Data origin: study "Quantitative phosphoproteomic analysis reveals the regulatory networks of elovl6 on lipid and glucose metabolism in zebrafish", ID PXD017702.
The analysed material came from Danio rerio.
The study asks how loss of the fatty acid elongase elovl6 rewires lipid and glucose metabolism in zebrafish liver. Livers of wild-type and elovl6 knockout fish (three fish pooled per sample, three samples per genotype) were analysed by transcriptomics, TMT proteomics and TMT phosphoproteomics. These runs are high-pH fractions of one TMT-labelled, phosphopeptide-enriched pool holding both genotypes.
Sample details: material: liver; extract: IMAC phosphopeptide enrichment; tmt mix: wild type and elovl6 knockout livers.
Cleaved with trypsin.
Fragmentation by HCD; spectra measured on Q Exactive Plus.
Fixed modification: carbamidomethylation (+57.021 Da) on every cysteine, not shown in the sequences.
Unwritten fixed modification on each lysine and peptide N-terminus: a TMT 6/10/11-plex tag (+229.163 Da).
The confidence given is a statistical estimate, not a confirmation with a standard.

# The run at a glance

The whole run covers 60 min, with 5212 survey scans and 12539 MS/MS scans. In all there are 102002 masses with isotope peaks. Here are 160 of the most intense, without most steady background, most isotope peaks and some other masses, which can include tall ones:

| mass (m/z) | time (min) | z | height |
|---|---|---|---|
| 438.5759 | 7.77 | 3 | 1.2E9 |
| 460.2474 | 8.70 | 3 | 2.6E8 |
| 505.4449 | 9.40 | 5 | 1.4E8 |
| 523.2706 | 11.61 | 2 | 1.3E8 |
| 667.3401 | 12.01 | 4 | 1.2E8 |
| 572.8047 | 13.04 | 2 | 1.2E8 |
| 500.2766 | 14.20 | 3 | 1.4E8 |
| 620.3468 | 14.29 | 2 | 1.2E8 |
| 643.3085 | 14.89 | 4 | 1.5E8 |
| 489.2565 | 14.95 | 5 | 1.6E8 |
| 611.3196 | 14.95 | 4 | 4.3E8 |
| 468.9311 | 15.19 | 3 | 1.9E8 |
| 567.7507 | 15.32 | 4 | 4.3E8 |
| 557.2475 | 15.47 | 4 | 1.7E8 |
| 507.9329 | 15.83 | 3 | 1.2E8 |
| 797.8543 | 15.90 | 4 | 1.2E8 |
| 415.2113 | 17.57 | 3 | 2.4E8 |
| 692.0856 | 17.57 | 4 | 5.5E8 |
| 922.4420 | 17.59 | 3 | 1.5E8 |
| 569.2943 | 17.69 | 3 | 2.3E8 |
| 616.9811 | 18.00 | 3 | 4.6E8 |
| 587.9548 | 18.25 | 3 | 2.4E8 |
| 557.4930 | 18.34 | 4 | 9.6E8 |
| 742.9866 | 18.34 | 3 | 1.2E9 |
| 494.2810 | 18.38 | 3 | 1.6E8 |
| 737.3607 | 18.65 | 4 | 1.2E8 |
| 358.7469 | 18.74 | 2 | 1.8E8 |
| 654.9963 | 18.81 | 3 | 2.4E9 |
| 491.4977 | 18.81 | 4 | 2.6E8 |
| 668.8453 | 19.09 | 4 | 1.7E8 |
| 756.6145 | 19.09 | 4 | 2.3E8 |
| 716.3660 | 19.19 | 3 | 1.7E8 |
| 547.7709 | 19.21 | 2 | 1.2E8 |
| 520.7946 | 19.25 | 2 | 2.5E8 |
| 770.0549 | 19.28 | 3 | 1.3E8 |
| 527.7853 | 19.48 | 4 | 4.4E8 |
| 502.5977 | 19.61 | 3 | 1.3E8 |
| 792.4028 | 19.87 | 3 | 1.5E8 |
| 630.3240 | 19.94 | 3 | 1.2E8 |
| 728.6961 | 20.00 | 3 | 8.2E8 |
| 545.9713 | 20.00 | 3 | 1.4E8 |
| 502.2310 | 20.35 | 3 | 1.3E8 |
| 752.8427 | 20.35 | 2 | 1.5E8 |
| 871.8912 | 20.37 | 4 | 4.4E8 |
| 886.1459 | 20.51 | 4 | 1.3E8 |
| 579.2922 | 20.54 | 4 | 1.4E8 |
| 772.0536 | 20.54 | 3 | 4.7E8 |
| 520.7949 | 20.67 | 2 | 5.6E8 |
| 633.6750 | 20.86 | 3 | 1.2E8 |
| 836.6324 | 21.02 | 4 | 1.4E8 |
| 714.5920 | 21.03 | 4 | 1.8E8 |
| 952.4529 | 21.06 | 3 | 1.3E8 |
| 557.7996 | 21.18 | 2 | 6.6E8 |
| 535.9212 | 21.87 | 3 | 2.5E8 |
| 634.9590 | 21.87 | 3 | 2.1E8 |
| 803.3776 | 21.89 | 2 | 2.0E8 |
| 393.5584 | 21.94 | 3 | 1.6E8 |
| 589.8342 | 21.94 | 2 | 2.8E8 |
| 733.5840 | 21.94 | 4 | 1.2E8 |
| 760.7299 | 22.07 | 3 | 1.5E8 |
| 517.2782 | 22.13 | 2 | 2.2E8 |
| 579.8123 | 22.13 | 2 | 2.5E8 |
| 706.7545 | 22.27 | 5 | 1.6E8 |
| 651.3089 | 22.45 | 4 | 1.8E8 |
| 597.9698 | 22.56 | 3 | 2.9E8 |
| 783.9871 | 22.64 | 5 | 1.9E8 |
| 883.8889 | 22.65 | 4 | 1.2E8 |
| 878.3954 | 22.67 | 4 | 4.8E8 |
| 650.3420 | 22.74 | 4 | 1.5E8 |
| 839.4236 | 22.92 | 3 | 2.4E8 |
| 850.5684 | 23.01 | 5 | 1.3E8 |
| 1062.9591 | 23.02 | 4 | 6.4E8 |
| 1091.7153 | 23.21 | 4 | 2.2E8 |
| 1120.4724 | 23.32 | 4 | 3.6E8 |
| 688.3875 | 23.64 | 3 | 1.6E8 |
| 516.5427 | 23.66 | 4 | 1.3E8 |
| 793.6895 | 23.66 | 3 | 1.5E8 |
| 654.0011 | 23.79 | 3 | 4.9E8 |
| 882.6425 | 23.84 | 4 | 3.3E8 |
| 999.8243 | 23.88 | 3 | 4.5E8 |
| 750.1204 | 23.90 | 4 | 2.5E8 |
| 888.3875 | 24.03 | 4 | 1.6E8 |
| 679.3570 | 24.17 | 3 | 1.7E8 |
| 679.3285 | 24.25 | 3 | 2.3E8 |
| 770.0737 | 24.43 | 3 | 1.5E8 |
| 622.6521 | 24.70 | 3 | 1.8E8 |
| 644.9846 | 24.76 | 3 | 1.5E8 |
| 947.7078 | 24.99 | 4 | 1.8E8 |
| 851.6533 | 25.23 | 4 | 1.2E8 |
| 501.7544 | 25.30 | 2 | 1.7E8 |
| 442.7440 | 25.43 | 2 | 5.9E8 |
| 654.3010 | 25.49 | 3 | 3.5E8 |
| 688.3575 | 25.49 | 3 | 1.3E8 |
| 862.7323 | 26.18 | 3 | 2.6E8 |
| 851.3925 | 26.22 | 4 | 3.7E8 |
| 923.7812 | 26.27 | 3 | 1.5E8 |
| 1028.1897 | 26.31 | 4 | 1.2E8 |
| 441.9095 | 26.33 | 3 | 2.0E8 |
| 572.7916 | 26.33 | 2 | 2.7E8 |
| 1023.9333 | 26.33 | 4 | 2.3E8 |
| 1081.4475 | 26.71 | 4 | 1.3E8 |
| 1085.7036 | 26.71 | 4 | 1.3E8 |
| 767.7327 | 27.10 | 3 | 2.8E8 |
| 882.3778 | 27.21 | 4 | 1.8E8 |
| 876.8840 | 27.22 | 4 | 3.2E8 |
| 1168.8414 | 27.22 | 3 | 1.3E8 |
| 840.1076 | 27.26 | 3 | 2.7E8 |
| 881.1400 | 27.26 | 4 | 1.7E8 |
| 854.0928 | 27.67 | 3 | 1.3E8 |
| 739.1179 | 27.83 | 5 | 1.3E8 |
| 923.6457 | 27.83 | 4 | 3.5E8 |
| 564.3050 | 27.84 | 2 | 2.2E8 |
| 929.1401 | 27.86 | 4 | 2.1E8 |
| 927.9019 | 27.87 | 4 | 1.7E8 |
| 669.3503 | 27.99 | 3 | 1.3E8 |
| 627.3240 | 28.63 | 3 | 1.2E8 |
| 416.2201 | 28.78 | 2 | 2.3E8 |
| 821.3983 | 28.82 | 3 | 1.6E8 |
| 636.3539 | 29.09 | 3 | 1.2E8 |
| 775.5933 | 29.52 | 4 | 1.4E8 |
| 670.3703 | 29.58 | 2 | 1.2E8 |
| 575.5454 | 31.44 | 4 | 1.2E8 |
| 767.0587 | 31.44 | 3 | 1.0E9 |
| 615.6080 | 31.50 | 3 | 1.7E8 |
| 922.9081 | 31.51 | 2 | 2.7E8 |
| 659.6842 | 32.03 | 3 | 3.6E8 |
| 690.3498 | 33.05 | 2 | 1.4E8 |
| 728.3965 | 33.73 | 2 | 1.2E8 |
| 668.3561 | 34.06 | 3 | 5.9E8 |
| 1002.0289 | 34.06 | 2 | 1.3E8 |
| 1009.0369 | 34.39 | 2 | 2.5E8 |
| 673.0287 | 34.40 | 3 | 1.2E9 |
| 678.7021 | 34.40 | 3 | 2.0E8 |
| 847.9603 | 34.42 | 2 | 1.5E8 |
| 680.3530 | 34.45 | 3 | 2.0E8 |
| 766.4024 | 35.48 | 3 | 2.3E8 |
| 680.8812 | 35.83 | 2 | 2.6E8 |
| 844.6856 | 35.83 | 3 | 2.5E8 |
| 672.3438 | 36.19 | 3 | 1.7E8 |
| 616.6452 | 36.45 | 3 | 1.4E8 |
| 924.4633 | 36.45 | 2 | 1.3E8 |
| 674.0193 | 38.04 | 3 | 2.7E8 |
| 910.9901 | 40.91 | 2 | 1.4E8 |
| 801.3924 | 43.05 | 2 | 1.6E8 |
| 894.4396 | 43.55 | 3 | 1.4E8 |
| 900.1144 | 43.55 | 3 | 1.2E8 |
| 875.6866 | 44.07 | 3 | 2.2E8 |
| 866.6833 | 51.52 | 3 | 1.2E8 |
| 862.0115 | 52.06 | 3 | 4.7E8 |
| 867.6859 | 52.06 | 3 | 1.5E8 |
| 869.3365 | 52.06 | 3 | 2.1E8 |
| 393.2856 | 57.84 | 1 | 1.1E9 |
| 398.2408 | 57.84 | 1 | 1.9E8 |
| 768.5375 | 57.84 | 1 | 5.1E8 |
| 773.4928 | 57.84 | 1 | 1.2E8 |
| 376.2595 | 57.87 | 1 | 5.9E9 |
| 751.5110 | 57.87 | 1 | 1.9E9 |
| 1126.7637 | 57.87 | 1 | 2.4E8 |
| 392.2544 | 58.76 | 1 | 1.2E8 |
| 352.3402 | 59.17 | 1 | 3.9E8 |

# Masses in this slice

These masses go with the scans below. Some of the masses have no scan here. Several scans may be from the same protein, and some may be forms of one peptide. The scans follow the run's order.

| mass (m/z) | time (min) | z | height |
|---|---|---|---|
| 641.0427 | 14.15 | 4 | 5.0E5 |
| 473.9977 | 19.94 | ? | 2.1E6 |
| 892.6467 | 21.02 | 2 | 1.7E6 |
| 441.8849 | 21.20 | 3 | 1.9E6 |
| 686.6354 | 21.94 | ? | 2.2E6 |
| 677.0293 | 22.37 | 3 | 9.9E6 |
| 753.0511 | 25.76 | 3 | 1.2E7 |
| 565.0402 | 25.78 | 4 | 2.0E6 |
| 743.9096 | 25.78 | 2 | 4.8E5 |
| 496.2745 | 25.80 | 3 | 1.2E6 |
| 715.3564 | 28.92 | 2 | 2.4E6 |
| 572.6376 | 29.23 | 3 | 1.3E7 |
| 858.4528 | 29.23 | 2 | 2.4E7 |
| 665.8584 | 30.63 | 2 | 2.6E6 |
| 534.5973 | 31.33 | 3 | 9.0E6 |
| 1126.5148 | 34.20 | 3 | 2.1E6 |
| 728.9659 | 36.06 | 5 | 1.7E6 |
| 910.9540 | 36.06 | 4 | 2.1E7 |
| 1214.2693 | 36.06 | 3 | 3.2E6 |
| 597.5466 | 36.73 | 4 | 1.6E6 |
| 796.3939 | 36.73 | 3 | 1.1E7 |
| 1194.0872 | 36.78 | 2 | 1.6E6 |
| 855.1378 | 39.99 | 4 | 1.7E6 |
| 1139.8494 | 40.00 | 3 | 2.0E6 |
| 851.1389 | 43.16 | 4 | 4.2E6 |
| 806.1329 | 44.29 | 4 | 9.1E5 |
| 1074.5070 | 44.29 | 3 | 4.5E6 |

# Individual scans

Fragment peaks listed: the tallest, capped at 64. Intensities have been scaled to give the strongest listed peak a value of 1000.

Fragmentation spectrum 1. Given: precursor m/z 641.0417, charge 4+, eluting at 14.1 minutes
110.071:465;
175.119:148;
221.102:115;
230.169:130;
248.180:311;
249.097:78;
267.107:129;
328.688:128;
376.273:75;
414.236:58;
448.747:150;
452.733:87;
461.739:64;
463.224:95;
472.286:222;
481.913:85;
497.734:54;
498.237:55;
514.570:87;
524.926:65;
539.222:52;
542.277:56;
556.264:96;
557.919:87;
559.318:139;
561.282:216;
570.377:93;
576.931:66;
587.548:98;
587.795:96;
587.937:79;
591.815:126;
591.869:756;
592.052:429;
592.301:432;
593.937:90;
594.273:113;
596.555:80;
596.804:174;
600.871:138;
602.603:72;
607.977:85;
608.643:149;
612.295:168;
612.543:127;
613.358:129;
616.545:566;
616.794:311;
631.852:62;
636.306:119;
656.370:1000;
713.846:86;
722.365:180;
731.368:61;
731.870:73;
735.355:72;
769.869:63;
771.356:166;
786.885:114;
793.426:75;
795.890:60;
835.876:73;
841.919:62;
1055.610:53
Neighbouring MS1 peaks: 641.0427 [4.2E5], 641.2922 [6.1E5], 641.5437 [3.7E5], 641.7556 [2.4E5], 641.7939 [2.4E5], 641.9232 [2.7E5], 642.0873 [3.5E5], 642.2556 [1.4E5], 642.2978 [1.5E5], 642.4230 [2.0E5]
Possible sequences: {"TRS[Phospho]RDS[Phospho]PTPHDEHPSPLSR": "tentative", "T[Phospho]RSRDS[Phospho]PTPHDEHPSPLSR": "doubtful"}
From: Zinc finger, C3HC-type containing 1 (zc3hc1, Q08BA2)
Identified fragments for the leading candidate:
m/z 656.370: y6
m/z 616.545: prec-H3PO4⁴⁺
m/z 110.071: immonium H
m/z 616.794: prec-H3PO4⁴⁺ 13C
m/z 472.286: y4
m/z 771.356: b11-H3PO4²⁺
m/z 175.119: y1
m/z 559.318: y5
m/z 230.169: intact tag
m/z 328.688: y6²⁺
m/z 636.306: y11²⁺
m/z 463.224: b5²⁺
m/z 452.733: y8-H2O²⁺
m/z 713.846: b10-H3PO4²⁺
m/z 793.426: y7
m/z 835.876: b12-H3PO4²⁺
m/z 735.355: y13²⁺
m/z 461.739: y8²⁺
m/z 769.869: y14-H3PO4²⁺
m/z 414.236: b5-H3PO4²⁺
m/z 498.237: b6-H3PO4²⁺ 13C
m/z 497.734: b6-H3PO4²⁺

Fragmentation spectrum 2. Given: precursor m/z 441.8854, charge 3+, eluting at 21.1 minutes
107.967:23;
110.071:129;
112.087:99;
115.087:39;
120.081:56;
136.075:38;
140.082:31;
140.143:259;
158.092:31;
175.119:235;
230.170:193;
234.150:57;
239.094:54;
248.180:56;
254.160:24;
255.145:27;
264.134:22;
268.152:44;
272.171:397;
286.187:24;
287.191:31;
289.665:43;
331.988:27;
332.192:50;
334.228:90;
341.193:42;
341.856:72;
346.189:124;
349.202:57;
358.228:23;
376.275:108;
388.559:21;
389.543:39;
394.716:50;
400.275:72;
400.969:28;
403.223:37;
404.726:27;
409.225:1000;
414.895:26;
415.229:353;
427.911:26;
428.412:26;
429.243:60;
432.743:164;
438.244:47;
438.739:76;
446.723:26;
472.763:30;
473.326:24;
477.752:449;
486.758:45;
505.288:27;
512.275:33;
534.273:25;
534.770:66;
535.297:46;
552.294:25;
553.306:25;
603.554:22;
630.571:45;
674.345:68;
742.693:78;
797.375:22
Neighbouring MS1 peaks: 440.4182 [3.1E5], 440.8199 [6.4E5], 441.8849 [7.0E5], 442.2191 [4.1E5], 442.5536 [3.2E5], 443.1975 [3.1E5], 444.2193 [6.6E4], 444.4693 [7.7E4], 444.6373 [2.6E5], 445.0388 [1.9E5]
Possible sequences: not identified

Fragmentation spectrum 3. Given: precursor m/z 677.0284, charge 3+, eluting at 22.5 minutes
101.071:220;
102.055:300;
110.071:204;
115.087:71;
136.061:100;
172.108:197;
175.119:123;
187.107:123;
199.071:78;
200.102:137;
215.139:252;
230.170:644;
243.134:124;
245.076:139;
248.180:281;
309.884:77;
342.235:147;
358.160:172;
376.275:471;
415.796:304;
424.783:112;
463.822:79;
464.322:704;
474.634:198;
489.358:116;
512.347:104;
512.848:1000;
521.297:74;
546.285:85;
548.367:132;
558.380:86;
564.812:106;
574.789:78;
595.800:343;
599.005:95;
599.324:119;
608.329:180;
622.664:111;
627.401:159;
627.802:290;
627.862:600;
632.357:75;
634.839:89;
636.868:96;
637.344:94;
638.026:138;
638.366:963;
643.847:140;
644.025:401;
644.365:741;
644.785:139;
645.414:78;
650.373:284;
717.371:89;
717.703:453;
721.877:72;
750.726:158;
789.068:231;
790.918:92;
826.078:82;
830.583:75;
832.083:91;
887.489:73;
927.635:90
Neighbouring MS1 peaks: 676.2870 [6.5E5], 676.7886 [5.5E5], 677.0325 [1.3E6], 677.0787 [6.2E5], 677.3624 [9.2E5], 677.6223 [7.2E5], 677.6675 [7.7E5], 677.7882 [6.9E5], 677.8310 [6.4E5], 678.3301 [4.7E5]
Possible sequences: {"TRPVEAASSSASS[Phospho]IK": "leaning", "TRPVEAASSSAS[Phospho]SIK": "doubtful"}
From: Src substrate cortactin (cttn, A0AB13ABE6)
Identified fragments for the leading candidate:
m/z 644.365: prec-H3PO4³⁺
m/z 230.170: intact tag
m/z 376.275: y1
m/z 102.055: immonium E
m/z 608.329: b10²⁺
m/z 643.847: b11²⁺
m/z 599.324: b10-H2O²⁺
m/z 489.358: y2
m/z 564.812: b9²⁺
m/z 634.839: b11-H2O²⁺
m/z 558.380: y3-H3PO4
m/z 645.414: y4-H3PO4
m/z 521.297: b8²⁺
m/z 721.877: b13-H3PO4²⁺

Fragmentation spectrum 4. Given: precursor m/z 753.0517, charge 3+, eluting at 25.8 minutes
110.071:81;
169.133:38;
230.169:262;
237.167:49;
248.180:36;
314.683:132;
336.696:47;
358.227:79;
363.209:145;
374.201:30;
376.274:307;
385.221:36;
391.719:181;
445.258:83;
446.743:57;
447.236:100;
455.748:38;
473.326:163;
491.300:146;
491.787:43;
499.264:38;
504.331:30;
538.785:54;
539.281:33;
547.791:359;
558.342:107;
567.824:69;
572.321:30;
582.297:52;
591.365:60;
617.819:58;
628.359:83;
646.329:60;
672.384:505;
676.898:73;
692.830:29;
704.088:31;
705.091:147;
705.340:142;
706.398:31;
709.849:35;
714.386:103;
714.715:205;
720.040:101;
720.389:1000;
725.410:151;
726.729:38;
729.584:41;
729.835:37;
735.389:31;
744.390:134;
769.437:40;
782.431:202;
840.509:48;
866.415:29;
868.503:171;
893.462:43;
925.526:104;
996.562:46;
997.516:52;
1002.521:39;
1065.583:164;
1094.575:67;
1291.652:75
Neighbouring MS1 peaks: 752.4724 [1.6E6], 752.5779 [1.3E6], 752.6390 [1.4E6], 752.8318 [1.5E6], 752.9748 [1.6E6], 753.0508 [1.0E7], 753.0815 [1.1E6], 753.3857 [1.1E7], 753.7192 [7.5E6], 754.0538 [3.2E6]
Possible sequences: {"QSLNPVGAS[Phospho]PSQGPHDK": "confident"}
From: Zinc finger, C3HC-type containing 1 (zc3hc1, Q08BA2)
Identified fragments:
m/z 720.389: prec-H3PO4³⁺
m/z 672.384: b4
m/z 547.791: y8²⁺
m/z 376.274: y1
m/z 230.169: intact tag
m/z 782.431: y5
m/z 391.719: y5²⁺
m/z 868.503: b6
m/z 1065.583: b9-H3PO4
m/z 725.410: y4
m/z 491.300: y2
m/z 363.209: y4²⁺
m/z 744.390: y13-H3PO4²⁺
m/z 314.683: y3²⁺
m/z 558.342: b3
m/z 925.526: b7
m/z 447.236: y6-NH3²⁺
m/z 445.258: b2
m/z 628.359: y3
m/z 110.071: immonium H
m/z 358.227: b1
m/z 1291.652: y11-H3PO4
m/z 1094.575: y8
m/z 646.329: y11-H3PO4²⁺
m/z 617.819: y10-H3PO4²⁺
m/z 446.743: y6-H2O²⁺
m/z 538.785: y8-H2O²⁺
m/z 997.516: y7
m/z 582.297: y9-H3PO4²⁺
m/z 840.509: a6
m/z 996.562: b8
m/z 893.462: y6-NH3
m/z 769.437: b5
m/z 455.748: y6²⁺
m/z 499.264: y7²⁺
m/z 539.281: y8-NH3²⁺

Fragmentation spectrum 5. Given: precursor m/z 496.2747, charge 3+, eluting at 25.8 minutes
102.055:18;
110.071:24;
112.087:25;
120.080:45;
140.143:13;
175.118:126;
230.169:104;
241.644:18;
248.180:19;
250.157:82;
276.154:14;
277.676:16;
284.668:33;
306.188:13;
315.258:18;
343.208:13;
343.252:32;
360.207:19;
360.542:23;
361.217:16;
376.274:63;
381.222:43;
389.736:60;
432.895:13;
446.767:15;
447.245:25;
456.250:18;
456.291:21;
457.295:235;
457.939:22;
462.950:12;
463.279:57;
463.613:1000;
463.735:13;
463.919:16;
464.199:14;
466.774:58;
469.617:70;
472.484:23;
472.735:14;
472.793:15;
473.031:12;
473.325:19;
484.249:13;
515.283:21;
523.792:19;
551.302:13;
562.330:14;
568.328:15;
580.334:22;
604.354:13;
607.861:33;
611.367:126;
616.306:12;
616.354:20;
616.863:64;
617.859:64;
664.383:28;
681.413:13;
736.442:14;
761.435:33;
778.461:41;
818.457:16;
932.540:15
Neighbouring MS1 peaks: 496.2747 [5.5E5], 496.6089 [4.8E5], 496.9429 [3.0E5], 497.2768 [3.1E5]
Possible sequences: {"LNPGPLS[Phospho]PARR": "confident"}
From: Nuclear protein, ataxia-telangiectasia locus (npat, A0A0R4IH22)
Identified fragments:
m/z 463.613: prec-H3PO4³⁺
m/z 457.295: b2
m/z 175.118: y1
m/z 611.367: b4
m/z 230.169: intact tag
m/z 250.157: y4²⁺
m/z 389.736: y7-H3PO4²⁺
m/z 466.774: y9-H3PO4²⁺
m/z 778.461: y7-H3PO4
m/z 607.861: b10-H3PO4²⁺
m/z 284.668: y5-H3PO4²⁺
m/z 343.252: b1
m/z 112.087: immonium R-NH3
m/z 523.792: y10-H3PO4²⁺
m/z 315.258: a1
m/z 241.644: y4-NH3²⁺
m/z 568.328: y5-H3PO4
m/z 932.540: y9-H3PO4
m/z 681.413: y6-H3PO4

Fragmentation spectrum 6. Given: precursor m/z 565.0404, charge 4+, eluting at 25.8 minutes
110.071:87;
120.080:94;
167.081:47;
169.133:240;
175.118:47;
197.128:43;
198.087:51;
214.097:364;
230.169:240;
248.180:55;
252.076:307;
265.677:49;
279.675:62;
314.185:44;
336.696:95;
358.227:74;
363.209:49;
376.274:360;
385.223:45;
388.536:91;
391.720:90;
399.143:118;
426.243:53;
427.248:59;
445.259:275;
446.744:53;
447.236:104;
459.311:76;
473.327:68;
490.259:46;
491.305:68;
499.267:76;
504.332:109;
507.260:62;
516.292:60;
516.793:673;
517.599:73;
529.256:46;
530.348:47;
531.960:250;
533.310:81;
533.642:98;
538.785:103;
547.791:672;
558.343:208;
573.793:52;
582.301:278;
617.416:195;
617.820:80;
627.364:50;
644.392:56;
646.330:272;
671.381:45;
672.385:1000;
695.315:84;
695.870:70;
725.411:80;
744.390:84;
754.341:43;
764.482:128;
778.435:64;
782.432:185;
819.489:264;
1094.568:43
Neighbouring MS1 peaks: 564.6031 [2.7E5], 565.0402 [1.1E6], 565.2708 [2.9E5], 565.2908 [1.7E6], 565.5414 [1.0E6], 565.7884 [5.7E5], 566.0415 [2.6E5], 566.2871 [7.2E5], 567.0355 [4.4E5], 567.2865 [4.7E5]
Same neutral mass as scan 4, at another charge and at about the same time. The peaks in common include scan 4's y2, y4, y4²⁺, y5, y5²⁺, y7²⁺, y8 and y8²⁺.
Possible sequences: {"QSLNPVGAS[Phospho]PSQGPHDK": "fairly confident"}
From: Zinc finger, C3HC-type containing 1 (zc3hc1, Q08BA2)
Identified fragments:
m/z 672.385: b4
m/z 547.791: y8²⁺
m/z 376.274: y1
m/z 582.301: y9-H3PO4²⁺
m/z 445.259: b2
m/z 646.330: y11-H3PO4²⁺
m/z 169.133: int. PV-CO
m/z 230.169: intact tag
m/z 558.343: b3
m/z 782.432: y5
m/z 447.236: y6-NH3²⁺
m/z 538.785: y8-H2O²⁺
m/z 391.720: y5²⁺
m/z 110.071: immonium H
m/z 695.315: y11²⁺
m/z 744.390: y13-H3PO4²⁺
m/z 617.820: y10-H3PO4²⁺
m/z 725.411: y4
m/z 499.267: y7²⁺
m/z 358.227: b1
m/z 695.870: y12-H3PO4²⁺
m/z 491.305: y2
m/z 427.248: b2-H2O
m/z 644.392: a4
m/z 446.744: y6-H2O²⁺
m/z 363.209: y4²⁺
m/z 530.348: a3
m/z 529.256: y13³⁺
m/z 490.259: y7-H2O²⁺
m/z 1094.568: y8
m/z 197.128: int. PV

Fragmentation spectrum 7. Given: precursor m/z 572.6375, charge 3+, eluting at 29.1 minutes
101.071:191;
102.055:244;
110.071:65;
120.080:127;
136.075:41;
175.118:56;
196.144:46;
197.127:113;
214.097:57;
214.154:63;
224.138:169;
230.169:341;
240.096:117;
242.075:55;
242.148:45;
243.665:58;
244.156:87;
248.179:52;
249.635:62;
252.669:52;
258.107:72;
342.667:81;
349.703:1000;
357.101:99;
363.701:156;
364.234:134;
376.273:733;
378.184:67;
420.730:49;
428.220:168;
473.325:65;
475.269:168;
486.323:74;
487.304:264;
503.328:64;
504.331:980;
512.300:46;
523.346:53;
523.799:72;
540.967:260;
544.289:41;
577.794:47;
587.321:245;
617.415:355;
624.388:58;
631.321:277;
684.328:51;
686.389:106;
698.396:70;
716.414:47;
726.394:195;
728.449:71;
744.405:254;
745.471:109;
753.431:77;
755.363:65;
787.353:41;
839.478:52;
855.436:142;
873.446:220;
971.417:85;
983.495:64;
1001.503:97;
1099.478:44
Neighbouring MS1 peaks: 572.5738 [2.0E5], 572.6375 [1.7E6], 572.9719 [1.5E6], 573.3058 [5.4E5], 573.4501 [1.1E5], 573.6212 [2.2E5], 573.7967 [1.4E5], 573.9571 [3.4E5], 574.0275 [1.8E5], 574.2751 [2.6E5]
Possible sequences: {"STGS[Phospho]SLEQIQK": "tentative", "STGSS[Phospho]LEQIQK": "tentative"}
From: Vitellogenin 2 (vtg2, Q1MTC4)
Identified fragments for the leading candidate:
m/z 504.331: y2
m/z 376.273: y1
m/z 617.415: y3
m/z 230.169: intact tag
m/z 631.321: b5-H3PO4
m/z 487.304: y2-NH3
m/z 744.405: b6-H3PO4
m/z 102.055: immonium E
m/z 873.446: b7-H3PO4
m/z 101.071: immonium Q
m/z 475.269: b3
m/z 240.096: int. EQ-H2O
m/z 745.471: y4
m/z 1001.503: b8-H3PO4
m/z 244.156: y2-NH3²⁺
m/z 971.417: b7
m/z 486.323: y2-H2O
m/z 258.107: int. EQ
m/z 728.449: y4-NH3
m/z 214.154: int. QI-CO
m/z 252.669: y2²⁺
m/z 242.148: int. QI
m/z 1099.478: b8
m/z 544.289: b4-H3PO4

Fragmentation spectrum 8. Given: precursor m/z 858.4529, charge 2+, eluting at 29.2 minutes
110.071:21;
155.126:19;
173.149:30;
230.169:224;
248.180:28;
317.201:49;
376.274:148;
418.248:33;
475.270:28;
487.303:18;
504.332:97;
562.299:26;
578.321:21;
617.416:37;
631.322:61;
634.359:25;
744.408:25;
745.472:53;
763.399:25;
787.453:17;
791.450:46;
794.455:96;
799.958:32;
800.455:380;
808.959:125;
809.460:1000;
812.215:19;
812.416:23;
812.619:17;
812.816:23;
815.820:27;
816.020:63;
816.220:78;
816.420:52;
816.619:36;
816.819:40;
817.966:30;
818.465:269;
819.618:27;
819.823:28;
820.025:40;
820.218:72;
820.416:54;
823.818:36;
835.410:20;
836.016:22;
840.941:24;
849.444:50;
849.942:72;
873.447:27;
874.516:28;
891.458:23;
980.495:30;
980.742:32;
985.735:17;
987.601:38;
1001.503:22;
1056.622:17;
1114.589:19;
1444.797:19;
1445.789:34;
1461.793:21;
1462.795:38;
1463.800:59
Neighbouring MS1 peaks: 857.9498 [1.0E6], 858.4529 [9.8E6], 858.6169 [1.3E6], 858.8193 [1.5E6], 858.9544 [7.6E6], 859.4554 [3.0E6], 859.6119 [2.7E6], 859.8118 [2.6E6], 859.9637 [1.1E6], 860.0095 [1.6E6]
Possible sequences: {"STGSS[Phospho]LEQIQK": "confident"}
From: Vitellogenin 2 (vtg2, Q1MTC4)
Identified fragments:
m/z 809.460: prec-H3PO4²⁺
m/z 230.169: intact tag
m/z 376.274: y1
m/z 504.332: y2
m/z 849.942: prec-NH3²⁺
m/z 631.322: b5-H3PO4
m/z 745.472: y4
m/z 849.444: prec-H2O²⁺
m/z 317.201: b1
m/z 987.601: y6
m/z 617.416: y3
m/z 418.248: b2
m/z 874.516: y5
m/z 475.270: b3
m/z 873.447: b7-H3PO4
m/z 562.299: b4
m/z 744.408: b6-H3PO4
m/z 1001.503: b8-H3PO4
m/z 1114.589: b9-H3PO4
m/z 487.303: y2-NH3
m/z 1056.622: y7-H3PO4

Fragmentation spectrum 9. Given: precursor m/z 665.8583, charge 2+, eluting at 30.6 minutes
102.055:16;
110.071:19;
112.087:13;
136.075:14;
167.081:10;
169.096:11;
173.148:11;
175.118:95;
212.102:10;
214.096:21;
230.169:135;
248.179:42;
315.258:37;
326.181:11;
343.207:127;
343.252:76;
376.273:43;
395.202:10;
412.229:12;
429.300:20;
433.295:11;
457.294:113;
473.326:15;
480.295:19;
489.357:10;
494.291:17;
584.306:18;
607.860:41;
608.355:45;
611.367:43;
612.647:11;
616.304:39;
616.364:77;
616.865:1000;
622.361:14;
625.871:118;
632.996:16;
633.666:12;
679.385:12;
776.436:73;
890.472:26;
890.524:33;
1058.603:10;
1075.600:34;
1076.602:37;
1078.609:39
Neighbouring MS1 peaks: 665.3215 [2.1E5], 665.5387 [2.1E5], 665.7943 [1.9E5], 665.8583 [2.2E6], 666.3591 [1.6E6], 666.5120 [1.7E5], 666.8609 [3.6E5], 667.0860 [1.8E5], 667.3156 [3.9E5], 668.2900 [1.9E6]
Against scan 5, this peptide measures about 156.10 Da lighter. Shared peaks include scan 5's b1, b2, b4 and y1.
Possible sequences: {"LNPGPLS[Phospho]PAR": "confident"}
From: Nuclear protein, ataxia-telangiectasia locus (npat, A0A0R4IH22)
Identified fragments:
m/z 616.865: prec-H3PO4²⁺
m/z 230.169: intact tag
m/z 343.207: y3
m/z 457.294: b2
m/z 175.118: y1
m/z 343.252: b1
m/z 776.436: y8-H3PO4
m/z 611.367: b4
m/z 315.258: a1
m/z 890.524: b7-H3PO4
m/z 890.472: y9-H3PO4
m/z 429.300: a2
m/z 622.361: y6-H3PO4
m/z 112.087: immonium R-NH3
m/z 679.385: y7-H3PO4
m/z 412.229: y4-H3PO4
m/z 326.181: y3-NH3
m/z 169.096: int. PA
m/z 1058.603: b9-H3PO4
m/z 212.102: int. NP

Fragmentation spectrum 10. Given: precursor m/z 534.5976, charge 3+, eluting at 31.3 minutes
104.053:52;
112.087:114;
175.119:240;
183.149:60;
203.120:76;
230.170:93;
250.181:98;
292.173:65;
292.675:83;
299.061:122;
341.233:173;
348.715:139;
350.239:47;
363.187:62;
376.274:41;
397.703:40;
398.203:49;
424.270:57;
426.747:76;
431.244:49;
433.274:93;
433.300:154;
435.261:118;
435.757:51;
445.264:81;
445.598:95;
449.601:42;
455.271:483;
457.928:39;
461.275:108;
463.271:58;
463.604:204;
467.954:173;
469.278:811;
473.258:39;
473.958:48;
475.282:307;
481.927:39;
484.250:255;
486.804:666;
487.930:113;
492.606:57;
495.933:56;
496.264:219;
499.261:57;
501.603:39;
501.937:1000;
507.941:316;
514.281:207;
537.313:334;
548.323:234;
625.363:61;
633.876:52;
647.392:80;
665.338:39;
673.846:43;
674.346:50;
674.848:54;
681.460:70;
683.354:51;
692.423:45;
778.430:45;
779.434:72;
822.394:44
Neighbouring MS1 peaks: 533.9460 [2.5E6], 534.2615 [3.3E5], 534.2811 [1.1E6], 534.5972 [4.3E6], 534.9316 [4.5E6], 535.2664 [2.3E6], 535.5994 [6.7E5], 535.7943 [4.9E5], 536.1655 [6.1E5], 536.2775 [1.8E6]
Possible sequences: unidentified

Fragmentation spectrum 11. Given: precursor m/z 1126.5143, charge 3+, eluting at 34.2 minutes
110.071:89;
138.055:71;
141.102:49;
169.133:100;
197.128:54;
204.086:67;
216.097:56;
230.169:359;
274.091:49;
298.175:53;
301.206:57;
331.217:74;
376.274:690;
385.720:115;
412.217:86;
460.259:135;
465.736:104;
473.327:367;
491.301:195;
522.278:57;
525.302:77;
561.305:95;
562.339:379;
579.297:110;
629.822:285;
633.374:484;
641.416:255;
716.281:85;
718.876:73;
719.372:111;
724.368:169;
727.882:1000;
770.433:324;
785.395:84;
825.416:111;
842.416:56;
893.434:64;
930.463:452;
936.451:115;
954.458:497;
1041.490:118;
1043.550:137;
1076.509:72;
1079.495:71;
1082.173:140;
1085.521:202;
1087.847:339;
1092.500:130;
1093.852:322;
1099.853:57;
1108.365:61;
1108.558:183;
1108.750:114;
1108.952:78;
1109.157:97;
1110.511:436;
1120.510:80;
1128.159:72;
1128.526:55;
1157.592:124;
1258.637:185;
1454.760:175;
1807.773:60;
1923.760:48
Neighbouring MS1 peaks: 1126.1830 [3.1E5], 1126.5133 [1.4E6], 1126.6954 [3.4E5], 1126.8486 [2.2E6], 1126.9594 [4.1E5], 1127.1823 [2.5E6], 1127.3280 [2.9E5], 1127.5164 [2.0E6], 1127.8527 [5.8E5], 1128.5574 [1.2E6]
Possible sequences: {"TETYTESSPSNS[Phospho]TNDPVTNICHAADK": "tentative", "TETYTESS[Phospho]PSNSTNDPVTNICHAADK": "doubtful", "TETYTESSPSNST[Phospho]NDPVTNICHAADK": "doubtful", "TETYTESSPS[Phospho]NSTNDPVTNICHAADK": "doubtful"}
From: Retinoic acid receptor RXR-gamma-B (rxrgb, Q6DHP9)
Identified fragments for the leading candidate:
m/z 727.882: y11²⁺
m/z 376.274: y1
m/z 954.458: b6
m/z 633.374: y4
m/z 930.463: y6
m/z 1110.511: b8-H2O
m/z 562.339: y3
m/z 230.169: intact tag
m/z 770.433: y5
m/z 1093.852: prec-H3PO4³⁺
m/z 629.822: y9²⁺
m/z 491.301: y2
m/z 1258.637: y9
m/z 1454.760: y11
m/z 724.368: b4
m/z 1043.550: y7
m/z 460.259: b2
m/z 1157.592: y8
m/z 1041.490: b7
m/z 936.451: b6-H2O
m/z 385.720: y5²⁺
m/z 825.416: b5
m/z 719.372: y11-NH3²⁺
m/z 579.297: y8²⁺
m/z 465.736: y6²⁺
m/z 169.133: int. PV-CO
m/z 561.305: b3
m/z 110.071: immonium H
m/z 412.217: int. PVTN
m/z 785.395: y12²⁺
m/z 1120.510: prec-H2O³⁺
m/z 525.302: int. PVTNI
m/z 331.217: b1
m/z 718.876: y11-H2O²⁺
m/z 1076.509: y18-H3PO4²⁺
m/z 522.278: y7²⁺
m/z 216.097: int. TN
m/z 842.416: y13²⁺
m/z 1128.526: b8
m/z 197.128: int. PV
m/z 298.175: int. PVT
m/z 1923.760: b15

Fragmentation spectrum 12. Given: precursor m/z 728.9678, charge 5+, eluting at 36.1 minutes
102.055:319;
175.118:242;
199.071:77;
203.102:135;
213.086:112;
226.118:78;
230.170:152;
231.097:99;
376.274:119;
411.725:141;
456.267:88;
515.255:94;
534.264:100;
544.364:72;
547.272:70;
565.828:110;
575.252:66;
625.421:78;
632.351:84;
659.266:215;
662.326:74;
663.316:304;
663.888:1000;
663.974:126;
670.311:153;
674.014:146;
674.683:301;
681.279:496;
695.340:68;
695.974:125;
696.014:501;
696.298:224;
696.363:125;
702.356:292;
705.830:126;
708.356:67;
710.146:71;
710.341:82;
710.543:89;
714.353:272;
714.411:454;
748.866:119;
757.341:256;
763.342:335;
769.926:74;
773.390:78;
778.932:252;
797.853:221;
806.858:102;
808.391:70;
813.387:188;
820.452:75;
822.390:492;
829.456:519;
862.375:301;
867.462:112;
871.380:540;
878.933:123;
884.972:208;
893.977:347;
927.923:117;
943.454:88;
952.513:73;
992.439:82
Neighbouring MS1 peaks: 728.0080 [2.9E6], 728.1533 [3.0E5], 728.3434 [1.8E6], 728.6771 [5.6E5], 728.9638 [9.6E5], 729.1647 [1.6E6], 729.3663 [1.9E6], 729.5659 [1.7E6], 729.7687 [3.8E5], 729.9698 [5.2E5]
Possible sequences: {"QSQRLS[Phospho]SENADSEIETETPVKAPAPFDR": "tentative", "QS[Phospho]QRLSSENADSEIETETPVKAPAPFDR": "doubtful", "QSQRLSS[Phospho]ENADSEIETETPVKAPAPFDR": "doubtful"}
From: Vitellogenin 2 (vtg2, Q1MTC4)
Identified fragments for the leading candidate:
m/z 663.888: y10²⁺
m/z 871.380: b13²⁺
m/z 829.456: y13²⁺
m/z 822.390: b13-H3PO4²⁺
m/z 714.411: y11²⁺
m/z 893.977: y14²⁺
m/z 763.342: b11²⁺
m/z 102.055: immonium E
m/z 862.375: b13-H2O²⁺
m/z 702.356: y6
m/z 714.353: b11-H3PO4²⁺
m/z 778.932: y12²⁺
m/z 175.118: y1
m/z 797.853: b12-H2O²⁺
m/z 884.972: y14-H2O²⁺
m/z 670.311: b9²⁺
m/z 230.170: intact tag
m/z 203.102: int. ET-CO
m/z 705.830: b10²⁺
m/z 878.933: b14-H3PO4²⁺
m/z 927.923: b14²⁺
m/z 213.086: int. ET-H2O
m/z 565.828: y8²⁺
m/z 806.858: b12²⁺
m/z 534.264: y4
m/z 231.097: int. ET
m/z 456.267: b6-H3PO4²⁺
m/z 943.454: b15-H3PO4²⁺
m/z 992.439: b15²⁺
m/z 625.421: int. PVKA
m/z 773.390: y7
m/z 820.452: y13-H2O²⁺
m/z 769.926: y12-H2O²⁺

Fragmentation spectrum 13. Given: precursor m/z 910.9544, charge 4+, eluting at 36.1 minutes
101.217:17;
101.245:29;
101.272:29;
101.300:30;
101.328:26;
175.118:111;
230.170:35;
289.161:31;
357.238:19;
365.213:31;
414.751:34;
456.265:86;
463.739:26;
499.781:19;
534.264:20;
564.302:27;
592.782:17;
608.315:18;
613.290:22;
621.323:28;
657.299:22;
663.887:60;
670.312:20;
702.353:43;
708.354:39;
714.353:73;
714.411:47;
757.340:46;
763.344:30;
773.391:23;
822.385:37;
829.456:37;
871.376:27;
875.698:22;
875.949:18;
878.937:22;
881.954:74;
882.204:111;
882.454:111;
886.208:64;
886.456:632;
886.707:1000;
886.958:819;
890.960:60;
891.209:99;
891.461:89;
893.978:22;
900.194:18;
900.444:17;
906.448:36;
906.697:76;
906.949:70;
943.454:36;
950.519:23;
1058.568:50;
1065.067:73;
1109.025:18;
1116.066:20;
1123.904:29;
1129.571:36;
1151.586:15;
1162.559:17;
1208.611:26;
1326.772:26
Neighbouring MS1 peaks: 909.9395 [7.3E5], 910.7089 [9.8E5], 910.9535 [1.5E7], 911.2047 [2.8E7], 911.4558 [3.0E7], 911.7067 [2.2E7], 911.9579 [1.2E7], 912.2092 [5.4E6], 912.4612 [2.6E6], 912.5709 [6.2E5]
Possible sequences: {"QSQRLS[Phospho]SENADSEIETETPVKAPAPFDR": "fairly confident", "QS[Phospho]QRLSSENADSEIETETPVKAPAPFDR": "doubtful", "QSQRLSS[Phospho]ENADSEIETETPVKAPAPFDR": "doubtful"}
From: Vitellogenin 2 (vtg2, Q1MTC4)
Identified fragments for the leading candidate:
m/z 886.707: prec-H3PO4⁴⁺ 13C
m/z 886.958: prec-H3PO4⁴⁺ 13C2
m/z 886.456: prec-H3PO4⁴⁺
m/z 175.118: y1
m/z 456.265: b6-H3PO4²⁺
m/z 906.697: prec-NH3⁴⁺
m/z 714.353: b11-H3PO4²⁺
m/z 906.949: prec-NH3⁴⁺ 13C
m/z 663.887: y10²⁺
m/z 714.411: y11²⁺
m/z 702.353: y6
m/z 829.456: y13²⁺
m/z 822.385: b13-H3PO4²⁺
m/z 906.448: prec-H2O⁴⁺
m/z 943.454: b15-H3PO4²⁺
m/z 230.170: intact tag
m/z 365.213: b4²⁺
m/z 763.344: b11²⁺
m/z 621.323: b9-H3PO4²⁺
m/z 871.376: b13²⁺
m/z 564.302: b8-H3PO4²⁺
m/z 1326.772: y10
m/z 1208.611: y20²⁺
m/z 950.519: y15²⁺
m/z 773.391: y7
m/z 613.290: b8²⁺
m/z 893.978: y14²⁺
m/z 878.937: b14-H3PO4²⁺
m/z 534.264: y4
m/z 670.312: b9²⁺
m/z 1116.066: y18²⁺
m/z 499.781: b7-H3PO4²⁺
m/z 1109.025: b18-H3PO4²⁺
m/z 1151.586: y19²⁺

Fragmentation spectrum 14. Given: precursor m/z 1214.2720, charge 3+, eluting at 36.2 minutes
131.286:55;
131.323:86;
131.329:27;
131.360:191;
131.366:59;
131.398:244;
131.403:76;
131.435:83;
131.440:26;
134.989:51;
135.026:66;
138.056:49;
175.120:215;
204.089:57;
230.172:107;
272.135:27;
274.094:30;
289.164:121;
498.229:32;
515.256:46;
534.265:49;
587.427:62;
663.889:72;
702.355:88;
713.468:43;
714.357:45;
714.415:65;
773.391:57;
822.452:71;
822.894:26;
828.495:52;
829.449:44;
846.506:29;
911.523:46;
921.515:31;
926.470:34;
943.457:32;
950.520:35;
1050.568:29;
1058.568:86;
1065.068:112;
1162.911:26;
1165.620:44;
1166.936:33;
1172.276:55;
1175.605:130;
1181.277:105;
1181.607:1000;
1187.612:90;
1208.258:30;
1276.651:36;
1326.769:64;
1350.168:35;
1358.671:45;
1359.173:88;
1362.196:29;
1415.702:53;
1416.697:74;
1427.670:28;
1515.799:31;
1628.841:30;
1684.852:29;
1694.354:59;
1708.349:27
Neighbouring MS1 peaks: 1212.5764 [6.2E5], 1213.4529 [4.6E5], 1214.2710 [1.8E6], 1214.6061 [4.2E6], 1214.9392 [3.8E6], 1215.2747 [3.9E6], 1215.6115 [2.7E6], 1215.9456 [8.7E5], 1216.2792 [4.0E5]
Possible sequences: {"QS[Phospho]QRLSSENADSEIETETPVKAPAPFDR": "tentative", "QSQRLS[Phospho]SENADSEIETETPVKAPAPFDR": "doubtful", "QSQRLSS[Phospho]ENADSEIETETPVKAPAPFDR": "doubtful"}
From: Vitellogenin 2 (vtg2, Q1MTC4)
Identified fragments for the leading candidate:
m/z 1181.607: prec-H3PO4³⁺
m/z 175.120: y1
m/z 702.355: y6
m/z 1058.568: y17²⁺
m/z 1416.697: y24²⁺
m/z 663.889: y10²⁺
m/z 714.415: y11²⁺
m/z 1326.769: y10
m/z 773.391: y7
m/z 534.265: y4
m/z 911.523: b6-H3PO4
m/z 714.357: b11-H3PO4²⁺
m/z 829.449: y13²⁺
m/z 950.520: y15²⁺
m/z 943.457: b15-H3PO4²⁺
m/z 1208.258: prec-H2O³⁺
m/z 1684.852: b27-H3PO4²⁺
m/z 272.135: y2-H2O

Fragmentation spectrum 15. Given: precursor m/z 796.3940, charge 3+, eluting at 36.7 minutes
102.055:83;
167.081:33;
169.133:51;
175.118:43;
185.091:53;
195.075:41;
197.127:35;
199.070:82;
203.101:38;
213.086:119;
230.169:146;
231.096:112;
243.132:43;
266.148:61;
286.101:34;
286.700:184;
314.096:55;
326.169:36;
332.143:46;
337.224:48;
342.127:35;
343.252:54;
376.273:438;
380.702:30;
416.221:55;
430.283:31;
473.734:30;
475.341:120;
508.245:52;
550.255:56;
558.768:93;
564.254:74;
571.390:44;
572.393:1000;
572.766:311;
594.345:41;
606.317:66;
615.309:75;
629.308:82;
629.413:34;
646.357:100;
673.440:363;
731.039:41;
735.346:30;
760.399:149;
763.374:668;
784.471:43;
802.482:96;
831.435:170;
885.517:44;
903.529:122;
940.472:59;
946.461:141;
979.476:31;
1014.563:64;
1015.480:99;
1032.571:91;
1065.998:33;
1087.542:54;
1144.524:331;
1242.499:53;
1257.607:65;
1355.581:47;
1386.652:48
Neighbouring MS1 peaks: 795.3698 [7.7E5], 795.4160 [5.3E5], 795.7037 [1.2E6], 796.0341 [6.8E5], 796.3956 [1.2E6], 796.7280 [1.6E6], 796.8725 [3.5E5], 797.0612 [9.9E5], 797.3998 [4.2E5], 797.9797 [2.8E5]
Possible sequences: {"LSSENADS[Phospho]EIETETPVK": "confident"}
From: Vitellogenin 2 (vtg2, Q1MTC4)
Identified fragments:
m/z 572.393: y3
m/z 376.273: y1
m/z 673.440: y4
m/z 1144.524: b9-H3PO4
m/z 286.700: y3²⁺
m/z 831.435: b6
m/z 760.399: b5
m/z 230.169: intact tag
m/z 946.461: b7
m/z 903.529: y6
m/z 475.341: y2
m/z 213.086: int. ET-H2O
m/z 231.096: int. ET
m/z 646.357: b4
m/z 1015.480: b8-H3PO4
m/z 802.482: y5
m/z 1032.571: y7
m/z 102.055: immonium E
m/z 1257.607: b10-H3PO4
m/z 1014.563: y7-H2O
m/z 343.252: b1
m/z 1242.499: b9
m/z 169.133: int. PV-CO
m/z 337.224: y4²⁺
m/z 1386.652: b11-H3PO4
m/z 1355.581: b10
m/z 332.143: int. TET
m/z 885.517: y6-H2O
m/z 243.132: int. EI
m/z 784.471: y5-H2O
m/z 203.101: int. ET-CO
m/z 197.127: int. PV
m/z 430.283: b2

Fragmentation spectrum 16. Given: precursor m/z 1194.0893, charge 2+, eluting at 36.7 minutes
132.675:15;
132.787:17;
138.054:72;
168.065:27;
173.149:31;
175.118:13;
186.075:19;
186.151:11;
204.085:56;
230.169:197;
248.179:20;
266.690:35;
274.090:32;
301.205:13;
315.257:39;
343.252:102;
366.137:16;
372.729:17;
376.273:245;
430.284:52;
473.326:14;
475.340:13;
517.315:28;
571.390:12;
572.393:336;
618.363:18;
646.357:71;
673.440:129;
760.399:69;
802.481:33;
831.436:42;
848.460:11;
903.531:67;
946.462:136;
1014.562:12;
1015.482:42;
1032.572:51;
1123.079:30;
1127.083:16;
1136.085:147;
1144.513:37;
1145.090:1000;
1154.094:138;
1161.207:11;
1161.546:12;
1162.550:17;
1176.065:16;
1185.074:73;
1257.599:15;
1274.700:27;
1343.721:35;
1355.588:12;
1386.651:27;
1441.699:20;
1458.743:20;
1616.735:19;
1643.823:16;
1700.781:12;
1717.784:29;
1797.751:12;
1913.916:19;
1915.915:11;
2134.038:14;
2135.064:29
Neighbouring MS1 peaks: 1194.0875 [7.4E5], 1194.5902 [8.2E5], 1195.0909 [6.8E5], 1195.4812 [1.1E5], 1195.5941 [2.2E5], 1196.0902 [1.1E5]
The same neutral mass as scan 15, in a different charge state and at about the same time. The peaks in common include scan 15's b10, y1, y2, y3, y4, y5, y6 and y7.
Possible sequences: {"LSSENADS[Phospho]EIETETPVK": "confident"}
From: Vitellogenin 2 (vtg2, Q1MTC4)
Identified fragments:
m/z 1145.090: prec-H3PO4²⁺
m/z 572.393: y3
m/z 376.273: y1
m/z 230.169: intact tag
m/z 946.462: b7
m/z 673.440: y4
m/z 343.252: b1
m/z 1185.074: prec-H2O²⁺
m/z 646.357: b4
m/z 760.399: b5
m/z 903.531: y6
m/z 430.284: b2
m/z 1032.572: y7
m/z 831.436: b6
m/z 1015.482: b8-H3PO4
m/z 315.257: a1
m/z 1343.721: y10-H3PO4
m/z 802.481: y5
m/z 1717.784: b14-H3PO4
m/z 517.315: b3
m/z 1386.651: b11-H3PO4
m/z 1274.700: y9
m/z 1441.699: y10
m/z 1458.743: y11-H3PO4
m/z 1616.735: b13-H3PO4
m/z 1913.916: b16-H3PO4
m/z 618.363: a4
m/z 1643.823: y13-H3PO4
m/z 1257.599: b10-H3PO4
m/z 475.340: y2
m/z 1014.562: y7-H2O
m/z 1355.588: b10
m/z 1797.751: b14-H2O

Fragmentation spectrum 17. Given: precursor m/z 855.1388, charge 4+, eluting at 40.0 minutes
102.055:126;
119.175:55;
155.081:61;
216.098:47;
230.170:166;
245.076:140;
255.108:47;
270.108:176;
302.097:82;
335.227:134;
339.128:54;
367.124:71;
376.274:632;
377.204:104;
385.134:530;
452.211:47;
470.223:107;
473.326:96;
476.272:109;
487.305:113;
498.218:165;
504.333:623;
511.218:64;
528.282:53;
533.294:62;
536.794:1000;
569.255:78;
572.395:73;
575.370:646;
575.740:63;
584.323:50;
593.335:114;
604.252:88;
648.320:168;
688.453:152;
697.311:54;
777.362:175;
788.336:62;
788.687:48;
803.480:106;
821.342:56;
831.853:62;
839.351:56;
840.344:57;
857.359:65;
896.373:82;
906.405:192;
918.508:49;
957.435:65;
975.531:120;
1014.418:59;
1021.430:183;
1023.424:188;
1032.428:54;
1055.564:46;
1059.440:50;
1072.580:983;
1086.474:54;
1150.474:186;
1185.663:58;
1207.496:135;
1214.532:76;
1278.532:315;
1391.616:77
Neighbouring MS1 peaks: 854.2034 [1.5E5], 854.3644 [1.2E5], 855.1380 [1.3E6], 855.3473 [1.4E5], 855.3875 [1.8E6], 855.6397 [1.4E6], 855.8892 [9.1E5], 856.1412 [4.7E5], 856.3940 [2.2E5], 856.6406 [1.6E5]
Possible sequences: {"M[Oxidation]VGDEEDEGALS[Phospho]DSEGNTALPGDDLAQK": "leaning", "M[Oxidation]VGDEEDEGALSDS[Phospho]EGNTALPGDDLAQK": "doubtful"}
From: Protein phosphatase 1, regulatory (inhibitor) subunit 2 (ppp1r2, Q6P0J0)
Identified fragments for the leading candidate:
m/z 536.794: y8²⁺
m/z 1072.580: y8
m/z 575.370: y3
m/z 376.274: y1
m/z 504.333: y2
m/z 385.134: int. PGDD
m/z 1278.532: b10
m/z 906.405: b6
m/z 1150.474: b8
m/z 1021.430: b7
m/z 270.108: int. PGD
m/z 777.362: b5
m/z 648.320: b4
m/z 230.170: intact tag
m/z 498.218: int. PGDDL
m/z 688.453: y4
m/z 245.076: int. DE
m/z 1207.496: b9
m/z 102.055: immonium E
m/z 975.531: y7
m/z 593.335: y9²⁺
m/z 487.305: y2-NH3
m/z 476.272: b2
m/z 803.480: y5
m/z 377.204: b1
m/z 302.097: int. GDE
m/z 569.255: int. PGDDLA
m/z 1391.616: b11
m/z 1214.532: b10-CH4SO
m/z 957.435: b7-CH4SO
m/z 533.294: b3
m/z 155.081: int. PG
m/z 1185.663: y9
m/z 1086.474: b8-CH4SO
m/z 528.282: y8-NH3²⁺
m/z 584.323: b4-CH4SO
m/z 918.508: y6
m/z 216.098: int. NT

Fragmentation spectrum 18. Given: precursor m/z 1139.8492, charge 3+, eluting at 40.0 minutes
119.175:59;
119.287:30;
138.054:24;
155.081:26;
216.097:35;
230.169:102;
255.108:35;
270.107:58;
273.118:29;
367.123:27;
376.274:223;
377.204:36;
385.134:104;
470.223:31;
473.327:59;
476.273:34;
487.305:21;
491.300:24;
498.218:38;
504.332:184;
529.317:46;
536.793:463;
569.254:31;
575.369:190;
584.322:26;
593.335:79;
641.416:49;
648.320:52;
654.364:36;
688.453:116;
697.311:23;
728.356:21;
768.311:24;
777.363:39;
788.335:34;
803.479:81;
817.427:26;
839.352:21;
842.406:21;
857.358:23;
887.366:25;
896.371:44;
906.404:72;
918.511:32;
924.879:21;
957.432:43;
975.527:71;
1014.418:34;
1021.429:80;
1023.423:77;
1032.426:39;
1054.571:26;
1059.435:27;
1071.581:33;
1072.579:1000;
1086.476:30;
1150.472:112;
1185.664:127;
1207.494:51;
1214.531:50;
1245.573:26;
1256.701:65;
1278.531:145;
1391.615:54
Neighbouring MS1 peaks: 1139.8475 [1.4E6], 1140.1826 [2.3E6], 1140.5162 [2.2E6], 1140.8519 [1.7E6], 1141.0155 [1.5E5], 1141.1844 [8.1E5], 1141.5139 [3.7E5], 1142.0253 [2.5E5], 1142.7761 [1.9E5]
Possible sequences: {"M[Oxidation]VGDEEDEGALS[Phospho]DSEGNTALPGDDLAQK": "fairly confident", "M[Oxidation]VGDEEDEGALSDS[Phospho]EGNTALPGDDLAQK": "doubtful"}
From: Protein phosphatase 1, regulatory (inhibitor) subunit 2 (ppp1r2, Q6P0J0)
Identified fragments for the leading candidate:
m/z 1072.579: y8
m/z 536.793: y8²⁺
m/z 376.274: y1
m/z 575.369: y3
m/z 504.332: y2
m/z 1278.531: b10
m/z 1185.664: y9
m/z 688.453: y4
m/z 1150.472: b8
m/z 385.134: int. PGDD
m/z 230.169: intact tag
m/z 803.479: y5
m/z 1021.429: b7
m/z 593.335: y9²⁺
m/z 906.404: b6
m/z 975.527: y7
m/z 1256.701: y10
m/z 270.107: int. PGD
m/z 1391.615: b11
m/z 648.320: b4
m/z 1207.494: b9
m/z 1214.531: b10-CH4SO
m/z 957.432: b7-CH4SO
m/z 777.363: b5
m/z 498.218: int. PGDDL
m/z 377.204: b1
m/z 216.097: int. NT
m/z 255.108: int. GNT-H2O
m/z 476.273: b2
m/z 918.511: y6
m/z 569.254: int. PGDDLA
m/z 1086.476: b8-CH4SO
m/z 273.118: int. GNT
m/z 584.322: b4-CH4SO
m/z 1054.571: y8-H2O
m/z 155.081: int. PG
m/z 842.406: b6-CH4SO
m/z 487.305: y2-NH3

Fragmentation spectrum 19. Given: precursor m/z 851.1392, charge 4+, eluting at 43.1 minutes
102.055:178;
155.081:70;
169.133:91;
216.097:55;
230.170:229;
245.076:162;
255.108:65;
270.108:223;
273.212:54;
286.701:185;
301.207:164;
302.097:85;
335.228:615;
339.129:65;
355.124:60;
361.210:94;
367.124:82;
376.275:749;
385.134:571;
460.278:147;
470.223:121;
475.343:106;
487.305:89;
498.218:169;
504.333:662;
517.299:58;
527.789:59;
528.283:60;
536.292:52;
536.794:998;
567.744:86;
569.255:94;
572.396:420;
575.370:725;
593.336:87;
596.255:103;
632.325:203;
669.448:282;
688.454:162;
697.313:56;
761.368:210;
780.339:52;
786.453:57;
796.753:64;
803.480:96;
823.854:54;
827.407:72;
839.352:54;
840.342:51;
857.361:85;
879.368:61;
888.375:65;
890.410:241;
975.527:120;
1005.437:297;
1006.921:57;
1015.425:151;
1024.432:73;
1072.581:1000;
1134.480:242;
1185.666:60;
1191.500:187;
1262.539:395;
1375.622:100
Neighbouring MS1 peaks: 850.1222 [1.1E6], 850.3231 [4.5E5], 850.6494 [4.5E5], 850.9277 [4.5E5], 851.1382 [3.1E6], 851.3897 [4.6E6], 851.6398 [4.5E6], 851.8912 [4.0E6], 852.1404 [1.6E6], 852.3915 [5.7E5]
Against scan 18, the neutral mass is about 16.00 Da lighter. Shared peaks include scan 18's y3, y4, y5, y7, y8, y8²⁺, y9 and y9²⁺. Shifted by that mass: that scan's b1 to 361.210, b2 to 460.278, b4 to 632.325, b5 to 761.368, b6 to 890.410.
Possible sequences: {"MVGDEEDEGALS[Phospho]DSEGNTALPGDDLAQK": "leaning", "MVGDEEDEGALSDS[Phospho]EGNTALPGDDLAQK": "doubtful"}
From: Protein phosphatase 1, regulatory (inhibitor) subunit 2 (ppp1r2, Q6P0J0)
Identified fragments for the leading candidate:
m/z 1072.581: y8
m/z 536.794: y8²⁺
m/z 376.275: y1
m/z 575.370: y3
m/z 504.333: y2
m/z 385.134: int. PGDD
m/z 1262.539: b10
m/z 1005.437: b7
m/z 1134.480: b8
m/z 890.410: b6
m/z 230.170: intact tag
m/z 270.108: int. PGD
m/z 761.368: b5
m/z 632.325: b4
m/z 1191.500: b9
m/z 102.055: immonium E
m/z 498.218: int. PGDDL
m/z 245.076: int. DE
m/z 688.454: y4
m/z 460.278: b2
m/z 975.527: y7
m/z 1375.622: b11
m/z 803.480: y5
m/z 569.255: int. PGDDLA
m/z 361.210: b1
m/z 487.305: y2-NH3
m/z 593.336: y9²⁺
m/z 302.097: int. GDE
m/z 155.081: int. PG
m/z 528.283: y8-NH3²⁺
m/z 1185.666: y9
m/z 527.789: y8-H2O²⁺
m/z 517.299: b3
m/z 786.453: y5-NH3
m/z 216.097: int. NT

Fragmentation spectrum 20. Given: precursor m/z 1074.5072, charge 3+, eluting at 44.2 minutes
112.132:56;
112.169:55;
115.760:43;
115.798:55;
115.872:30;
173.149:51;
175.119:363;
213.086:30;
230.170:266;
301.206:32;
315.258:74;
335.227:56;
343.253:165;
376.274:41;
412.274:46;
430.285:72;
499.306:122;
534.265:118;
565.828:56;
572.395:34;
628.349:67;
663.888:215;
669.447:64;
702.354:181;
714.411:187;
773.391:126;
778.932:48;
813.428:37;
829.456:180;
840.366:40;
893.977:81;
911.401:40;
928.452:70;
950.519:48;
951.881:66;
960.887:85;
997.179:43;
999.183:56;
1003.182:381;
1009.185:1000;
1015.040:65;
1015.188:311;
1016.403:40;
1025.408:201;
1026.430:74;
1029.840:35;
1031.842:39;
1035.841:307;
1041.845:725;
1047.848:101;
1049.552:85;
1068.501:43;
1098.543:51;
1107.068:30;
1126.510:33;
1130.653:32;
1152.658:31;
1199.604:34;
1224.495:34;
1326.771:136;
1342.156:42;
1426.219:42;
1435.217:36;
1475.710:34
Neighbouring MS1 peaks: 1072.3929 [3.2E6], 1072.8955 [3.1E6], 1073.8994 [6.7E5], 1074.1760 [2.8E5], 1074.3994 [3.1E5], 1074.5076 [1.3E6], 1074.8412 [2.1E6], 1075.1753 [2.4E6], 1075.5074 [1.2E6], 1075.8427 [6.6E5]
Relative to scan 13, the neutral mass is about 419.29 Da lighter. Recurring here: that scan's y6, y7, y10, y10²⁺, y11²⁺, y13²⁺, y14²⁺ and y15²⁺.
Possible sequences: {"LSS[Phospho]ENADS[Phospho]EIETETPVKAPAPFDR": "fairly confident", "LS[Phospho]SENADS[Phospho]EIETETPVKAPAPFDR": "doubtful"}
From: Vitellogenin 2 (vtg2, Q1MTC4)
Identified fragments for the leading candidate:
m/z 1041.845: prec-H3PO4³⁺
m/z 175.119: y1
m/z 230.170: intact tag
m/z 663.888: y10²⁺
m/z 714.411: y11²⁺
m/z 702.354: y6
m/z 829.456: y13²⁺
m/z 343.253: b1
m/z 1326.771: y10
m/z 773.391: y7
m/z 499.306: b3-H3PO4
m/z 534.265: y4
m/z 1049.552: y17-H3PO4²⁺
m/z 893.977: y14²⁺
m/z 1026.430: b7
m/z 315.258: a1
m/z 430.285: b2
m/z 928.452: b7-H3PO4
m/z 628.349: b4-H3PO4
m/z 1015.040: y16²⁺
m/z 565.828: y8²⁺
m/z 1098.543: y17²⁺
m/z 778.932: y12²⁺
m/z 950.519: y15²⁺
m/z 412.274: b2-H2O
m/z 1068.501: prec-H2O³⁺
m/z 840.366: b5
m/z 911.401: b6
m/z 813.428: b6-H3PO4
m/z 1224.495: b9-H3PO4
m/z 1199.604: y20-H3PO4²⁺
m/z 1130.653: y8
m/z 1107.068: y18-H3PO4²⁺

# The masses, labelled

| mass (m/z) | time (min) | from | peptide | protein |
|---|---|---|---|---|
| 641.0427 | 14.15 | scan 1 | TRS[Phospho]RDS[Phospho]PTPHDEHPSPLSR (site uncertain) | zc3hc1 |
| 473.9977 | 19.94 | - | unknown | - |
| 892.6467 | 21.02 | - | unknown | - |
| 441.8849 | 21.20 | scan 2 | unknown | - |
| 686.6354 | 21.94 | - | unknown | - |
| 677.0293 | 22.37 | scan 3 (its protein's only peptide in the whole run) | TRPVEAASSSASS[Phospho]IK (site uncertain) | cttn (rests on one peptide) |
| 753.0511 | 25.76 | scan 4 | QSLNPVGAS[Phospho]PSQGPHDK | zc3hc1 |
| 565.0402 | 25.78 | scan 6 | QSLNPVGAS[Phospho]PSQGPHDK | zc3hc1 |
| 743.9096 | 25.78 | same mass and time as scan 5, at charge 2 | LNPGPLS[Phospho]PARR | npat |
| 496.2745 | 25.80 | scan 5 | LNPGPLS[Phospho]PARR | npat |
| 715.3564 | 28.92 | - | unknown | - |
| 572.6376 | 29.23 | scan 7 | STGS[Phospho]SLEQIQK (site uncertain) | vtg2 |
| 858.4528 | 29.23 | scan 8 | STGSS[Phospho]LEQIQK | vtg2 |
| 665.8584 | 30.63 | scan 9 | LNPGPLS[Phospho]PAR | npat |
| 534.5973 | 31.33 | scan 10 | unknown | - |
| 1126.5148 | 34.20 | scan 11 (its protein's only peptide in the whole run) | TETYTESSPSNS[Phospho]TNDPVTNICHAADK (site uncertain) | rxrgb (rests on one peptide) |
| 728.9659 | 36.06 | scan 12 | QSQRLS[Phospho]SENADSEIETETPVKAPAPFDR (site uncertain) | vtg2 |
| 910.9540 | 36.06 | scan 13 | QSQRLS[Phospho]SENADSEIETETPVKAPAPFDR (site uncertain) | vtg2 |
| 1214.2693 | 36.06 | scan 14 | QS[Phospho]QRLSSENADSEIETETPVKAPAPFDR (site uncertain) | vtg2 |
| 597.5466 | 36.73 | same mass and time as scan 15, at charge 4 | LSSENADS[Phospho]EIETETPVK | vtg2 |
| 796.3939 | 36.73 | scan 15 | LSSENADS[Phospho]EIETETPVK | vtg2 |
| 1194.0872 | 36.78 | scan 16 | LSSENADS[Phospho]EIETETPVK | vtg2 |
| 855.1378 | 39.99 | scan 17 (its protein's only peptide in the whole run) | M[Oxidation]VGDEEDEGALS[Phospho]DSEGNTALPGDDLAQK (site uncertain) | ppp1r2 (rests on one peptide) |
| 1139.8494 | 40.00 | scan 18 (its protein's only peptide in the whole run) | M[Oxidation]VGDEEDEGALS[Phospho]DSEGNTALPGDDLAQK (site uncertain) | ppp1r2 (rests on one peptide) |
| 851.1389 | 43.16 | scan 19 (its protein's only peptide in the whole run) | MVGDEEDEGALS[Phospho]DSEGNTALPGDDLAQK (site uncertain) | ppp1r2 (rests on one peptide) |
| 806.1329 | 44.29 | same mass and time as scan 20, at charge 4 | LSS[Phospho]ENADS[Phospho]EIETETPVKAPAPFDR (site uncertain) | vtg2 |
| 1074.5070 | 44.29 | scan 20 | LSS[Phospho]ENADS[Phospho]EIETETPVKAPAPFDR (site uncertain) | vtg2 |

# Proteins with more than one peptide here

- Scans 1, 4 and 6: 2 peptides of Zinc finger, C3HC-type containing 1 (zc3hc1, Q08BA2). These scans cover residues 342-360 and 458-474 of its 492 residues.
- Scans 5 and 9: 2 peptides of Nuclear protein, ataxia-telangiectasia locus (npat, A0A0R4IH22). These scans cover residues 198-208 of its 1310 residues.
- Scans 7, 8, 12, 13, 14, 15, 16 and 20: 4 peptides of Vitellogenin 2 (vtg2, Q1MTC4). These scans cover residues 943-970 and 1146-1156 of its 1631 residues.